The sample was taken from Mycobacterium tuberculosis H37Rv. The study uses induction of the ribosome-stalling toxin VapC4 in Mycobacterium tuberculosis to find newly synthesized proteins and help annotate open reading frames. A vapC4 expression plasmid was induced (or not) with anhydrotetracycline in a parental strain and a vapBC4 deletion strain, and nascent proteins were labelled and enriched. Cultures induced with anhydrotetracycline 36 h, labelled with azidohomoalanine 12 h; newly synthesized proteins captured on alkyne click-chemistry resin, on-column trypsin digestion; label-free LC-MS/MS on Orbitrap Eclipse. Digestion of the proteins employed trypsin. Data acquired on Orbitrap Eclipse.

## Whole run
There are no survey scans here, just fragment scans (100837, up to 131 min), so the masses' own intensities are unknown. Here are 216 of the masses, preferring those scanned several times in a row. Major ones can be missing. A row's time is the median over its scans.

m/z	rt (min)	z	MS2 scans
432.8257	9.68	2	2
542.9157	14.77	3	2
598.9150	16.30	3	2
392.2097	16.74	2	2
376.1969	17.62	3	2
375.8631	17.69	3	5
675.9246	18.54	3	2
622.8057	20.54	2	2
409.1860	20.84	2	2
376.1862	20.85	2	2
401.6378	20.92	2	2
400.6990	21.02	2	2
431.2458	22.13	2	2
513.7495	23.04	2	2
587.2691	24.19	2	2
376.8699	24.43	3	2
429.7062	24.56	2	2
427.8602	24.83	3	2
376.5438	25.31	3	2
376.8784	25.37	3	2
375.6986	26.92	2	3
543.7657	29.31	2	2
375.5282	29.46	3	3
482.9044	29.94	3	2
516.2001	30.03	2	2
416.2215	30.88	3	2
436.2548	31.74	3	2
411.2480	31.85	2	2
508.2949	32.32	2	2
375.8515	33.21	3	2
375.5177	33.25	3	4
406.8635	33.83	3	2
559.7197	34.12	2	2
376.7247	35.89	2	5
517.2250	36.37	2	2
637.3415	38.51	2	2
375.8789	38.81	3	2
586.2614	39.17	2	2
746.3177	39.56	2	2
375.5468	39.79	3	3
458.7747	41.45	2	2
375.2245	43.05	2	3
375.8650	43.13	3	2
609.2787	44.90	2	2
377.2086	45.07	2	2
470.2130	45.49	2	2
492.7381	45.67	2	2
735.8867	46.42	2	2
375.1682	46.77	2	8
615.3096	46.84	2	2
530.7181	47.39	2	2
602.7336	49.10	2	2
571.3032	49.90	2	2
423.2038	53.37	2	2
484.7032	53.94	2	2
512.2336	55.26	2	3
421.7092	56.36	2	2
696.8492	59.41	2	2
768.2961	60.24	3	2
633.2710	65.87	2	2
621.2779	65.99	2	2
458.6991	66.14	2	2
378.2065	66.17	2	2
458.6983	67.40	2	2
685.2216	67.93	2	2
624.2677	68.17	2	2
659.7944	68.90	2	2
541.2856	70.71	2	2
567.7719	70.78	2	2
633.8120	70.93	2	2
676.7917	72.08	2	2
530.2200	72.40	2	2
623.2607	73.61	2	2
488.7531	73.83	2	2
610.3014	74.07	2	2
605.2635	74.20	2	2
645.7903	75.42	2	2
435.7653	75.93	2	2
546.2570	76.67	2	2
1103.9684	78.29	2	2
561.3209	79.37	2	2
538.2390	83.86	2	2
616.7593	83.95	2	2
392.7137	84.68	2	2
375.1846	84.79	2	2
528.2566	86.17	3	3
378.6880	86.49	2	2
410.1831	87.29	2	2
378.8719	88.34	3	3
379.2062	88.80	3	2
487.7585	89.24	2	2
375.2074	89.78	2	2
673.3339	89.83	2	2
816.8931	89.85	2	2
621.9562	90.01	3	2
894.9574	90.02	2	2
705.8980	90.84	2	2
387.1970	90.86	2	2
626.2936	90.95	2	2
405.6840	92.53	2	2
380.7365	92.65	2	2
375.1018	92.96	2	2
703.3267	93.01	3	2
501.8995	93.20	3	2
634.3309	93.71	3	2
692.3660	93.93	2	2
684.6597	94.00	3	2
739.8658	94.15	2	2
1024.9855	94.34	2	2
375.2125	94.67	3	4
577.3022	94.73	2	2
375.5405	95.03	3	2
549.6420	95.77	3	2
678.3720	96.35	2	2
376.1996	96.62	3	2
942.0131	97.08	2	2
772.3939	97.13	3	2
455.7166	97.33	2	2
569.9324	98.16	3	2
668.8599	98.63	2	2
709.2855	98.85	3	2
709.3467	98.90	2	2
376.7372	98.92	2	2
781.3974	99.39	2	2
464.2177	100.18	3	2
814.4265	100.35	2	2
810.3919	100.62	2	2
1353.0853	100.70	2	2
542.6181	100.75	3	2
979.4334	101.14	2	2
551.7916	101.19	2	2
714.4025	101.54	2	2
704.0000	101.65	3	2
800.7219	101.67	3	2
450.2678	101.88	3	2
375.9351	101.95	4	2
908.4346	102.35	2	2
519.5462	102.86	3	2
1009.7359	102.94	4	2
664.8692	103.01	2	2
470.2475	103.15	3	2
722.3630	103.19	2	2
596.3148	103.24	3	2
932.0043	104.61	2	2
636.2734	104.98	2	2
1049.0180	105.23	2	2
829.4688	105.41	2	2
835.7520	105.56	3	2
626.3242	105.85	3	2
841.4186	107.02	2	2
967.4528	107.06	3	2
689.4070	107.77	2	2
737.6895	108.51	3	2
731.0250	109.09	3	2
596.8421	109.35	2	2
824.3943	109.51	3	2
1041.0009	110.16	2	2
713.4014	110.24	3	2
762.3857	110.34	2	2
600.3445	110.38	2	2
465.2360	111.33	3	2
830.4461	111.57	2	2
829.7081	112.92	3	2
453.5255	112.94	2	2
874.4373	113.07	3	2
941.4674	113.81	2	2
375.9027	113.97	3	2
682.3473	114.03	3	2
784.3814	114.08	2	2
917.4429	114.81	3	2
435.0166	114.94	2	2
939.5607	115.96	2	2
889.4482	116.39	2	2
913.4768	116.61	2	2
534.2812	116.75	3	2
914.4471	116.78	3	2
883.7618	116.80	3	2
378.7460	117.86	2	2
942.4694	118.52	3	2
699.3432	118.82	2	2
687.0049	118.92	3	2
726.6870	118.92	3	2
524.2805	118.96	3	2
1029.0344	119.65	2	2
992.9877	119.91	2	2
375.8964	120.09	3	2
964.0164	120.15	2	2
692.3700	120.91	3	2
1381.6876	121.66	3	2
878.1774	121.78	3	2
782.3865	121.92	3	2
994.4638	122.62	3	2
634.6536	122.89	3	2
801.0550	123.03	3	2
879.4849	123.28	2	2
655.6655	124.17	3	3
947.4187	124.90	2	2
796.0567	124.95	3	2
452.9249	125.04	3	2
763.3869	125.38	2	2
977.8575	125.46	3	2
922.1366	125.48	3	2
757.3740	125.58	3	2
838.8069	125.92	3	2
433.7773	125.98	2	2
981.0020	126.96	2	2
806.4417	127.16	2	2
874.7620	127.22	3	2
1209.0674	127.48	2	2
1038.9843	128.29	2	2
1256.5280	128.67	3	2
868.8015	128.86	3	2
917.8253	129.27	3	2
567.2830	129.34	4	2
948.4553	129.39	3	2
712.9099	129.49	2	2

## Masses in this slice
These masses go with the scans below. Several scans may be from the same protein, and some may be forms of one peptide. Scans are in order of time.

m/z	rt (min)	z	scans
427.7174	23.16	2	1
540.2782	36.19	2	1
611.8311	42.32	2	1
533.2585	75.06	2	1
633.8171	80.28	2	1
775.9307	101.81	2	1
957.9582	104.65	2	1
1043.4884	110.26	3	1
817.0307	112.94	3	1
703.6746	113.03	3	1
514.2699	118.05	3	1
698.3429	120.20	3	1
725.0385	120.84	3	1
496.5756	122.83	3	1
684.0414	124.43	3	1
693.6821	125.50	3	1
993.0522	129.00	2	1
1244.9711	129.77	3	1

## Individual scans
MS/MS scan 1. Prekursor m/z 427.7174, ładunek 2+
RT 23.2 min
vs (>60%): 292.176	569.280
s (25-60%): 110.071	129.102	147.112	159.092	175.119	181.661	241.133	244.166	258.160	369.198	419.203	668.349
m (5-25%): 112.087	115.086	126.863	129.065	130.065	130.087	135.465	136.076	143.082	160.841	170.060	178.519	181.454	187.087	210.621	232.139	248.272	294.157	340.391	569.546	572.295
Peaks accounted for:
110.071 immonium H
112.087 immonium R-NH3
159.092 immonium W
175.119 y1
232.139 y2
258.160 a2
369.198 y3
419.203 precursor-NH3++
569.280 y5
668.349 y6
Putative IDs:
1. WVAEHGR (0.99)
Protein: Esterase LipI (lipI, P71668)

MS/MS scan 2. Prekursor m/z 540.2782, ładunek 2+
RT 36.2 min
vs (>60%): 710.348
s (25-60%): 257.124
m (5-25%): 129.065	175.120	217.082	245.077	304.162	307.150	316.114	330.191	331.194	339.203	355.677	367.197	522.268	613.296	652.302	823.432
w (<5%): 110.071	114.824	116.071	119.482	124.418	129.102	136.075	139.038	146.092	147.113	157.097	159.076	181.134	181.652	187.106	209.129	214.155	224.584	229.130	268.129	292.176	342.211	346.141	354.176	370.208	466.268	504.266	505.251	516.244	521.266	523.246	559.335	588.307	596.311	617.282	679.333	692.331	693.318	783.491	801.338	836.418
Peaks accounted for:
129.065 b2
175.120 y1
217.082 int(DE-CO)
229.130 a3
245.077 int(DE)
257.124 b3
304.162 y2
307.150 y5++
339.203 int(QIP)
342.211 a4
355.677 y6++
370.208 b4
516.244 y4
613.296 y5
692.331 y6-H2O
693.318 y6-NH3
710.348 y6
823.432 y7
Putative IDs:
1. GAQIPPPDER (0.99)
Protein: NADH-quinone oxidoreductase subunit C (nuoC, P9WJH3)

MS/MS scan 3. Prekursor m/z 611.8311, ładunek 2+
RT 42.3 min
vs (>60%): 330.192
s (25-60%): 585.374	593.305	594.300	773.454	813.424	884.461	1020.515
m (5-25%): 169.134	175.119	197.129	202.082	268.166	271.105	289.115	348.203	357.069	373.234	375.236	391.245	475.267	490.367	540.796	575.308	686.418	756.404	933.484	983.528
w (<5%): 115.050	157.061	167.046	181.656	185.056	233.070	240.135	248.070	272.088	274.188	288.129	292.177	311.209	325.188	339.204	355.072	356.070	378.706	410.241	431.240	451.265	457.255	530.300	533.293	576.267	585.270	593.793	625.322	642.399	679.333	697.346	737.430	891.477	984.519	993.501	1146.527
Peaks accounted for:
175.119 y1
240.135 b3
268.166 int(APV)
311.209 a4
325.188 int(PVAG)
339.204 b4
378.706 y7++
410.241 b5
431.240 y4
530.300 y5
540.796 y11++
756.404 y7
813.424 y8
884.461 y9
983.528 y10
Putative IDs:
1. AAPVAGPEVAANR (0.99)
Protein: Multifunctional fusion protein (argF, A0A655IZ28)
Probably co-isolated: SNSC[Carbamidomethyl]STPITVR, 2+, precursor 611.30. Ions: b2 202.082, y2 274.188, b3 289.115, y3 375.236, y5 585.374, y6 686.418, y7 773.454, y8 933.484, y9 1020.515

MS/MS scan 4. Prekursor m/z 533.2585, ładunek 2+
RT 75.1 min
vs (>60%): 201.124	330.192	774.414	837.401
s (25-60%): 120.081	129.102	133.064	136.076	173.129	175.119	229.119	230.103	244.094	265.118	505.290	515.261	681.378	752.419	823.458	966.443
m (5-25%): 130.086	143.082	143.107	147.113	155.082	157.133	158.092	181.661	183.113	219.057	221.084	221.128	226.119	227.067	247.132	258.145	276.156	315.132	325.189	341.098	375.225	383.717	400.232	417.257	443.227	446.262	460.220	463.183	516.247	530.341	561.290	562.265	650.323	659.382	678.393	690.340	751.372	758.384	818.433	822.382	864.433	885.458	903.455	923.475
Peaks accounted for:
120.081 immonium F
129.102 y1-H2O
130.086 y1-NH3
147.113 y1
201.124 a2
229.119 b2
258.145 y2-H2O
276.156 y2
375.225 y3
446.262 y4
463.183 int(FEDA)
561.290 y5
837.401 y7
966.443 y8
Putative IDs:
1. VEFEDAVEK (0.99)
Protein: NADH-quinone oxidoreductase subunit C (nuoC, P9WJH3)
Probably co-isolated: YEDEINKR, 2+, precursor 533.76. Ions: y1 175.119, y3 417.257, y4 530.341, y5 659.382, y6 774.414, y7 903.455

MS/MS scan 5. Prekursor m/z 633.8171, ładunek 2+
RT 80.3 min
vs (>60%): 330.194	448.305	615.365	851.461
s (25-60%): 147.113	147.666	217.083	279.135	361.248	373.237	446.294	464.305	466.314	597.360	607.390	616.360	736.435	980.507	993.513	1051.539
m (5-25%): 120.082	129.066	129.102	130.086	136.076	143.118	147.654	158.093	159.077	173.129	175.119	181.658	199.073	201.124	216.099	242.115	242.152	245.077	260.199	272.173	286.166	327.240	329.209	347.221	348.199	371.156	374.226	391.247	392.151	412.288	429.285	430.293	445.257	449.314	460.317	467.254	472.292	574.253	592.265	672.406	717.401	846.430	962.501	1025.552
Peaks accounted for:
120.082 immonium F
129.102 y1-H2O
130.086 y1-NH3
147.113 y1
199.073 b2-NH3
216.099 b2
260.199 y2
361.248 y3
392.151 int(N[Deamidated]EF)
460.317 y4
607.390 y5
736.435 y6
851.461 y7
962.501 y8-H2O
980.507 y8
1051.539 y9
Putative IDs:
1. TNAEN[Deamidated]EFVTIK (0.99)
Protein: Keratin, type II cytoskeletal 1 (KRT1, P04264, Homo sapiens) (or a close relative), a common contaminant

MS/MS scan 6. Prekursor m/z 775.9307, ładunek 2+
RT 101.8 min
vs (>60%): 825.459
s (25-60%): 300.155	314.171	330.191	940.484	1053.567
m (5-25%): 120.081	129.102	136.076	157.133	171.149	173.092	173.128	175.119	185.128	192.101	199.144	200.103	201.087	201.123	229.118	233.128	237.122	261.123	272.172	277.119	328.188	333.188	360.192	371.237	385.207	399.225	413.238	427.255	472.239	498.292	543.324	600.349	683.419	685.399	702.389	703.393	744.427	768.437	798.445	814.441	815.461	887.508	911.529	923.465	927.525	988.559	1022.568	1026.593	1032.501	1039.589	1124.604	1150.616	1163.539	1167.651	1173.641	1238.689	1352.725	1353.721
Peaks accounted for:
157.133 int(LA-CO)
171.149 a2
175.119 y1
185.128 int(LA)
199.144 b2
201.123 int(DL-CO)
229.118 int(DL)
300.155 int(DLA)
314.171 b3
328.188 int(VDL)
333.188 y3
399.225 int(VDLA)
413.238 y9++
427.255 b4
498.292 b5
543.324 y5
600.349 y6
768.437 y8
825.459 y9
923.465 y10-NH3
940.484 y10
1053.567 y11
1124.604 y12
1352.725 y14
1353.721 y14 iso1
Putative IDs:
1. VVDLAIDGPAGPIGTR (0.99)
Protein: Esterase LipI (lipI, P71668)
Probably co-isolated: AEIAQQLDALQVPR, 2+, precursor 776.43. Ions: b2 201.087, y2 272.172, y3 371.237, b4 385.207, y6 683.419, y7 798.445, y8 911.529, y9 1039.589, y10 1167.651, y11 1238.689

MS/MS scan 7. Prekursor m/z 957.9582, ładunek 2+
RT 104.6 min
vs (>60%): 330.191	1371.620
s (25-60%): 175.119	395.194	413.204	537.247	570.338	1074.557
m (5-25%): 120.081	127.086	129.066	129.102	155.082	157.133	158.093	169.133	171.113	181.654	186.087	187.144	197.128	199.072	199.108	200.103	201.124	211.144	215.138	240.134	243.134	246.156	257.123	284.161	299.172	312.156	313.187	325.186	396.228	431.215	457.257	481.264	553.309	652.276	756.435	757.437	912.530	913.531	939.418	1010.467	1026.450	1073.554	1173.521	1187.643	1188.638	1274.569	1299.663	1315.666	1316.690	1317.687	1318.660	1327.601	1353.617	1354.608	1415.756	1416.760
Peaks accounted for:
120.081 immonium F
158.093 y1-NH3
175.119 y1
199.072 b2-H2O
312.156 b3-H2O
413.204 b4-H2O
431.215 b4
537.247 y4
652.276 y5
939.418 y8
1026.450 y9
1173.521 y10
1274.569 y11
1353.617 y12-H2O
1354.608 y12-NH3
1371.620 y12
Putative IDs:
1. ESLTIPTFSSSLDC[Carbamidomethyl]TTR (0.99)
Protein: Transmembrane protein (Rv0029, P71599)

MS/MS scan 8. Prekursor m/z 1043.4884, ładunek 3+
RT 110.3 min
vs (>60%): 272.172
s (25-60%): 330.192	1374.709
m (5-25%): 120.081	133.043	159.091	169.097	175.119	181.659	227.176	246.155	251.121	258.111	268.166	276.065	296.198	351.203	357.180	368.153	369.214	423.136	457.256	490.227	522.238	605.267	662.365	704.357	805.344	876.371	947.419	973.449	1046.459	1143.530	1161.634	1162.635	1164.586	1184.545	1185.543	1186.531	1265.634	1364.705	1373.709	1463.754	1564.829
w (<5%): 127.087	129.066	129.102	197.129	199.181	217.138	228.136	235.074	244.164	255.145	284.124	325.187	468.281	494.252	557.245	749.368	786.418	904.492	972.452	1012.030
Peaks accounted for:
133.043 immonium C(cam)
159.091 immonium W
175.119 y1
217.138 a2
246.155 y2
490.227 y4
805.344 y7
876.371 y8
947.419 y9
1046.459 y10
1143.530 y11
Putative IDs:
1. LMPAVTVVQPADQAC[Carbamidomethyl]TDWPVAAAEDDEAR with an M+2 precursor (0.75)
2. LMPAVTVVQ[Deamidated]PADQAC[Carbamidomethyl]TDWPVAAAEDDEAR with an M+1 precursor (0.10)
3. LMPAVTVVQPADQ[Deamidated]AC[Carbamidomethyl]TDWPVAAAEDDEAR with an M+1 precursor (0.05)
Protein: Transmembrane protein (Rv0029, P71599)

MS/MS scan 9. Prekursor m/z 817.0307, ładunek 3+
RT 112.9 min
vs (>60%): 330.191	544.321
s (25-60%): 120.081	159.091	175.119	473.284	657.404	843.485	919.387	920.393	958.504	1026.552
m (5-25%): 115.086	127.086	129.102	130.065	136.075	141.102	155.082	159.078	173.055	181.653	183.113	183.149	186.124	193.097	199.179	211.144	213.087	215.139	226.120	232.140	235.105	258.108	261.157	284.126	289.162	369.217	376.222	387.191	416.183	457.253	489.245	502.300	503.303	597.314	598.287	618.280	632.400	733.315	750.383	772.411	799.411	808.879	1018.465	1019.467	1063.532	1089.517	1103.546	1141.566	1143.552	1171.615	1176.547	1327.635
Peaks accounted for:
159.091 immonium W
173.055 b2
175.119 y1
226.120 int(GPA)
289.162 y2
387.191 int(TDAV)
489.245 y4
618.280 y5
733.315 y6
919.387 y7
920.393 y7 iso1
1018.465 y8
1019.467 y8 iso1
1089.517 y9
1176.547 y10
Putative IDs:
1. GDEITDAVMDGPASAVWDEAENR with an M+1 precursor (0.90)
Protein: Multifunctional fusion protein (argF, A0A655IZ28)

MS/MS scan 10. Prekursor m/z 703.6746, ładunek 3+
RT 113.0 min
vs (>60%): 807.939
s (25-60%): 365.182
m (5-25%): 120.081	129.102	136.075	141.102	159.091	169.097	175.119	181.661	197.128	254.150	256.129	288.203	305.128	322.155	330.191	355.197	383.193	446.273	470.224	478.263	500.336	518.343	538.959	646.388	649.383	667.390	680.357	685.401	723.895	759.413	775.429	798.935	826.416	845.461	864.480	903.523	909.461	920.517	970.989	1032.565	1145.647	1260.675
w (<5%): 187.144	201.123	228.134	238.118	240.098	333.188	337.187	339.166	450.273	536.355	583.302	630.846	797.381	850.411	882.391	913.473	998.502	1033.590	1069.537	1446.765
Peaks accounted for:
136.075 immonium Y
159.091 immonium W
175.119 y1
322.155 a2
845.461 y9-CH4SO
909.461 y9
Putative IDs:
1. WYAGEIDLHNPPAPM[Oxidation]APGR with an M+1 precursor (0.30)
2. KGVSDVVC[Carbamidomethyl]DRGAGSADVGGFR (0.10)
3. another sequence or form (0.60)
Protein: Esterase LipI (lipI, P71668), if the peptide is right

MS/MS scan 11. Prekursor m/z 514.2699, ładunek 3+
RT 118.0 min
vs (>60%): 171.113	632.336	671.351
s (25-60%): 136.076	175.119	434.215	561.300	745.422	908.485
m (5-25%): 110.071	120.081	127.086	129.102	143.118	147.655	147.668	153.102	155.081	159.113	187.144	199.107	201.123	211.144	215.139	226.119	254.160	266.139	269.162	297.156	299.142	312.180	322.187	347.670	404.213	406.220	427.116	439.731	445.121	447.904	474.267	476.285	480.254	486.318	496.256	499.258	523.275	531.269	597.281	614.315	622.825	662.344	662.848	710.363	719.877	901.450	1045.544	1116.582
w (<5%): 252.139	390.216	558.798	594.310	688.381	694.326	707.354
Peaks accounted for:
110.071 immonium H
127.086 int(PG-CO)
136.076 immonium Y
155.081 int(PG)
171.113 a2
175.119 y1
199.107 b2
226.119 int(PGA)
297.156 int(PGAA)
434.215 int(PGAAH)
447.904 y13+++
474.267 y4
480.254 y14+++
523.275 y9++
531.269 int(PPGAAH)
558.798 y10++
561.300 y5
594.310 y11++
597.281 int(PGAAHY)
622.825 y12++
632.336 y6
662.344 y13-H2O++
662.848 y13-H2O++ iso1
671.351 y13++
719.877 y14++
745.422 y7
908.485 y8
1045.544 y9
1116.582 y10
Putative IDs:
1. TPPGAAHYLASAIDR with an M+1 precursor (0.99)
Protein: Multifunctional fusion protein (argF, A0A655IZ28)

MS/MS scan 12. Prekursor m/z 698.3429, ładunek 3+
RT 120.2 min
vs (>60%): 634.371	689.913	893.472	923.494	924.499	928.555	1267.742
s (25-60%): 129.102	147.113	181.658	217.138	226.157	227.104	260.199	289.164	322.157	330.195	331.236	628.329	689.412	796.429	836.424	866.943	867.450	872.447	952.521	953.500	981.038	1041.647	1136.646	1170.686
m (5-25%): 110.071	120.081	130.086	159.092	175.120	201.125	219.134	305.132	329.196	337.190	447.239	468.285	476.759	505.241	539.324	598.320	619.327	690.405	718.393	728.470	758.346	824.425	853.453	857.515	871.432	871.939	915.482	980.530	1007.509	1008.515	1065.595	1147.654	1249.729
Peaks accounted for:
110.071 immonium H
159.092 immonium W
175.120 y1
322.157 a2
329.196 y3
447.239 y9++
628.329 y6
836.424 y16++
871.939 y17++
872.447 y17++ iso1
893.472 y9
1007.509 y10
1008.515 y10 iso1
Putative IDs:
1. WYAGEIDLHNPPAPMAPGR with an M+1 precursor (0.90)
Protein: Esterase LipI (lipI, P71668)

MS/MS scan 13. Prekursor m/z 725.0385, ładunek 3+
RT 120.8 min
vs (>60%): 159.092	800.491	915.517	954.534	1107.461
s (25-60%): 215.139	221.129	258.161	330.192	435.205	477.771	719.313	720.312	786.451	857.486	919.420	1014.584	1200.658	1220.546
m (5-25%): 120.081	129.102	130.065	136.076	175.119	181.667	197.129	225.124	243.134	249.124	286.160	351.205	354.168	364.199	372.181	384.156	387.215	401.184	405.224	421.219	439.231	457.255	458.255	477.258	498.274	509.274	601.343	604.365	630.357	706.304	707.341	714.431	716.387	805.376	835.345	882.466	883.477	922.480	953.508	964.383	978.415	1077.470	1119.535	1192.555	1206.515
Peaks accounted for:
175.119 y1
258.161 y2-H2O
477.258 b9++
706.304 y6
805.376 y7
882.466 b8
919.420 y8
953.508 b9
1119.535 y10
Putative IDs:
1. ATRPDVLEAVTVNVDDAETR with an M+2 precursor (0.85)
2. another sequence or form (0.15)
Protein: Probable conserved integral membrane alanine and valine and leucine rich protein (Rv2690c, I6Y1H7)

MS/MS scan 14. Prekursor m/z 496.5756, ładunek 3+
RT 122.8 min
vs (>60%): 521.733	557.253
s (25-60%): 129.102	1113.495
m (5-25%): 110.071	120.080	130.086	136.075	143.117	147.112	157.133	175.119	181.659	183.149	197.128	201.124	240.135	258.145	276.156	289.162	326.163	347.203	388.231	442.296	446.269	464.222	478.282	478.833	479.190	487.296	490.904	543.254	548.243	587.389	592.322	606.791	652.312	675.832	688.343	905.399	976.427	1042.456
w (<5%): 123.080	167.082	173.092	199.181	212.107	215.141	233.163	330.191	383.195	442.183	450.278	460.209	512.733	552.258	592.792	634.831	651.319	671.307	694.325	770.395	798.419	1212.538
Compared with scan 4, this peptide measures about 422.20 Da heavier. Recurring here: that scan's y1, y2 and y4. Shifted by that mass: scan 4's b2 to 651.319 (b5 here).
Peaks accounted for:
110.071 immonium H
120.080 immonium F
129.102 y1-H2O
130.086 y1-NH3
147.112 y1
212.107 b3++
258.145 y2-H2O
276.156 y2
326.163 b5++
446.269 y4
464.222 b7++
490.904 precursor-NH3+++
512.733 b8-H2O++
521.733 b8++
548.243 b9-H2O++
557.253 b9++
606.791 b10++
651.319 b5
671.307 b11++
675.832 y11++
1042.456 b8
1113.495 b9
Putative IDs:
1. HERVEFEDAVEK (0.99)
Protein: NADH-quinone oxidoreductase subunit C (nuoC, P9WJH3)

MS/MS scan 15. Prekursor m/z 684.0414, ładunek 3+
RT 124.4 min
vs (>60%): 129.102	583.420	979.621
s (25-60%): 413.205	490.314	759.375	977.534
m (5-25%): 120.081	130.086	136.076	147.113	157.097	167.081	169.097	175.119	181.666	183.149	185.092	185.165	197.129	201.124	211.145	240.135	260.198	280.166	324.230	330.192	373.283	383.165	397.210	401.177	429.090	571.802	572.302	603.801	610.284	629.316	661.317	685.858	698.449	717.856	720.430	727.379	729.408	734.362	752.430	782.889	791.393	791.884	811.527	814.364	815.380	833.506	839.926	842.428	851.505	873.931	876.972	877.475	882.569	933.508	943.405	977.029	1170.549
Peaks accounted for:
129.102 y1-H2O
130.086 y1-NH3
147.113 y1
157.097 a2
167.081 b2-H2O
169.097 int(PA)
183.149 int(PI-CO)
185.092 b2
201.124 int(SL)
211.145 int(PI)
260.198 y2
280.166 b3-H2O
324.230 int(PIL)
373.283 y3
397.210 int(PAID)
413.205 b4
490.314 y9++
583.420 y5
610.284 b6-H2O
698.449 y6
734.362 b14++
782.889 b15++
811.527 y7
814.364 b8
876.972 y16++
877.475 y16++ iso1
882.569 y8
933.508 y17++
943.405 b9
977.029 y18++
977.534 y18++ iso1
979.621 y9
Putative IDs:
1. PSLDNTADEKPAIDPILLK (0.99)
Protein: Esterase LipI (lipI, P71668)

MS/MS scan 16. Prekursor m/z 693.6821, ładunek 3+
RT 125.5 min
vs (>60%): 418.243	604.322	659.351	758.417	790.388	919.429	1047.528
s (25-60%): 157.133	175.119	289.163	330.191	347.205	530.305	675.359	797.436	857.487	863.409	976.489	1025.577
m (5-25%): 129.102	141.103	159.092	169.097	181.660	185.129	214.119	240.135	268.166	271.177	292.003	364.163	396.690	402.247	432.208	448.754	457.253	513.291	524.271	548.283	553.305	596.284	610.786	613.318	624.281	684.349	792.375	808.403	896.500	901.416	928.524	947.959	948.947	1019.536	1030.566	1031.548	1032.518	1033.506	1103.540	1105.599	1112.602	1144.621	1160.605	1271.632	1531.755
Peaks accounted for:
141.103 int(AP-CO)
157.133 a2
159.092 immonium W
169.097 int(AP)
175.119 y1
185.129 b2
240.135 int(PAA)
347.205 y3
364.163 int(PEH)
418.243 y4
524.271 b10++
548.283 b5
604.322 y5
624.281 int(PEHPY)
675.359 y6
790.388 y7
808.403 b7
901.416 y8-H2O
919.429 y8
947.959 y17++
976.489 b9
1019.536 a10
1032.518 y9
1047.528 b10
1103.540 y10
1160.605 b11
1271.632 y12
1531.755 y14
Putative IDs:
1. LAPEHPYPAAIEDAWAATR (0.99)
Protein: Esterase LipI (lipI, P71668)
Probably co-isolated: AAGVQWALVASPAVVEQLGGR, 3+, precursor 693.72. Ions: y3 289.163, y4 402.247, y5 530.305, y6 659.351, b7 684.349, y7 758.417, b8 797.436, y8 857.487, b9 896.500, y9 928.524, y10 1025.577, y11 1112.602

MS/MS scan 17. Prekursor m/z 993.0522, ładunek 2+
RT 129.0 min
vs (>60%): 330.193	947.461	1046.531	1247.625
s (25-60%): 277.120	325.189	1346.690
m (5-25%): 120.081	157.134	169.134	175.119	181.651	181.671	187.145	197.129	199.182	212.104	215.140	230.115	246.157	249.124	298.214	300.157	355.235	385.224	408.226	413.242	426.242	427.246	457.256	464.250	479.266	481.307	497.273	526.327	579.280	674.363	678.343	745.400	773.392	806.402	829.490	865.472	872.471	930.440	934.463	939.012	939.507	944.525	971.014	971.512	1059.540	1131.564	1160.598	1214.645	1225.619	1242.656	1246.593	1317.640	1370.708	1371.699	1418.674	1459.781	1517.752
Peaks accounted for:
175.119 y1
199.182 a2
300.157 int(LGE)
413.242 b4
464.250 y9-NH3++
526.327 b5
829.490 y8
944.525 y9
1059.540 y10
1160.598 y11
1225.619 b12-H2O
1247.625 y12
1346.690 y13
1459.781 y14
Putative IDs:
1. LLGELLVSTDDSGNLAVLR (0.99)
Protein: Multifunctional fusion protein (argF, A0A655IZ28)
Probably co-isolated: LALAVVTADC[Carbamidomethyl]VPVLMADAR, 2+, precursor 993.03. Ions: y2 246.157, b3 298.214, y8 872.471, y10 1131.564, y11 1246.593, y12 1317.640, y13 1418.674, y14 1517.752

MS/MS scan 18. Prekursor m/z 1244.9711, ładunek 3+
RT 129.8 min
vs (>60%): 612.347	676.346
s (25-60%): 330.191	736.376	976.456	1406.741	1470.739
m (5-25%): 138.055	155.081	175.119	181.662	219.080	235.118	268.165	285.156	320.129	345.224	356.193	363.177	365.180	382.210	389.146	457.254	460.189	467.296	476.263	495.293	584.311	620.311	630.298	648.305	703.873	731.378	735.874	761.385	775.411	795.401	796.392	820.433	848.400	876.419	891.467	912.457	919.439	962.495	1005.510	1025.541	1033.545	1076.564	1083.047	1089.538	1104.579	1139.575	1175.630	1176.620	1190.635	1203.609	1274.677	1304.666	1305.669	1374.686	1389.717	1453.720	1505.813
Peaks accounted for:
155.081 b2-CH4SO
175.119 y1
219.080 b2
268.165 int(PGL)
285.156 int(ANV)
320.129 b3
345.224 y3
356.193 int(VAAN)
363.177 int(PHQ)
382.210 int(PGLN)
389.146 b4-H2O
460.189 b5-H2O
476.263 int(PHQI)
495.293 int(PGLNL)
612.347 y6-CH4SO
620.311 a7
630.298 b7-H2O
648.305 b7
676.346 y6
703.873 y15-CH4SO++
735.874 y15++
736.376 y15++ iso1
761.385 b8
848.400 y8
876.419 b9
912.457 y10-CH4SO
919.439 y9
976.456 y10
1025.541 y11-CH4SO
1089.538 y11
1139.575 b12-H2O
1406.741 y15-CH4SO
1453.720 y15-NH3
1470.739 y15
1505.813 y16-CH4SO
Putative IDs:
1. AM[Oxidation]TSAGLIDIAPHQISSVAANVVPGLNLGAGDPM[Oxidation]SGLR (0.90)
Protein: Isoniazid-induced protein IniB (iniB, P9WJ97)

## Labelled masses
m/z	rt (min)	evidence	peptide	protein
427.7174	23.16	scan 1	WVAEHGR	lipI
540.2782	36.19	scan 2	GAQIPPPDER	nuoC
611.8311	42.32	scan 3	AAPVAGPEVAANR	argF
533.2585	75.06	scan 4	VEFEDAVEK	nuoC
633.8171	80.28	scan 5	TNAEN[Deamidated]EFVTIK	KRT1 of Homo sapiens (or a close relative), a contaminant
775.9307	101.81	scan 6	VVDLAIDGPAGPIGTR	lipI
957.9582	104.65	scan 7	ESLTIPTFSSSLDC[Carbamidomethyl]TTR	Transmembrane protein (P71599)
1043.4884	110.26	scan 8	LMPAVTVVQPADQAC[Carbamidomethyl]TDWPVAAAEDDEAR with an M+2 precursor (uncertain)	Transmembrane protein (P71599)
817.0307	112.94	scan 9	GDEITDAVMDGPASAVWDEAENR with an M+1 precursor	argF
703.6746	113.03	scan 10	WYAGEIDLHNPPAPM[Oxidation]APGR with an M+1 precursor (only a guess)	lipI, if the peptide is right
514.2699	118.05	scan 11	TPPGAAHYLASAIDR with an M+1 precursor	argF
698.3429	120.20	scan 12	WYAGEIDLHNPPAPMAPGR with an M+1 precursor	lipI
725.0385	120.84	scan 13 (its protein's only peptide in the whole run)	ATRPDVLEAVTVNVDDAETR with an M+2 precursor	Probable conserved integral membrane alanine and valine and leucine rich protein (I6Y1H7) (rests on one peptide)
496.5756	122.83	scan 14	HERVEFEDAVEK	nuoC
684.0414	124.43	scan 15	PSLDNTADEKPAIDPILLK	lipI
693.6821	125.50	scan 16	LAPEHPYPAAIEDAWAATR	lipI
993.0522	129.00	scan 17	LLGELLVSTDDSGNLAVLR	argF
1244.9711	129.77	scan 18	AM[Oxidation]TSAGLIDIAPHQISSVAANVVPGLNLGAGDPM[Oxidation]SGLR	iniB

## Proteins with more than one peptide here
- Scans 1, 6, 12, 15 and 16: 5 peptides of Esterase LipI (lipI, P71668). These scans cover residues 2-20, 56-71, 125-150 and 225-243 of its 320 residues. Scan 10 may belong here too.
- Scans 2, 4 and 14: 3 peptides of NADH-quinone oxidoreductase subunit C (nuoC, P9WJH3). These scans cover residues 73-84 and 223-232 of its 236 residues.
- Scans 3, 9, 11 and 17: 4 peptides of Multifunctional fusion protein (argF, A0A655IZ28). These scans cover residues 270-292, 322-334 and 416-449 of its 486 residues.
- Scans 7 and 8: 2 peptides of Transmembrane protein (Rv0029, P71599). These scans cover residues 19-35 and 140-168 of its 365 residues.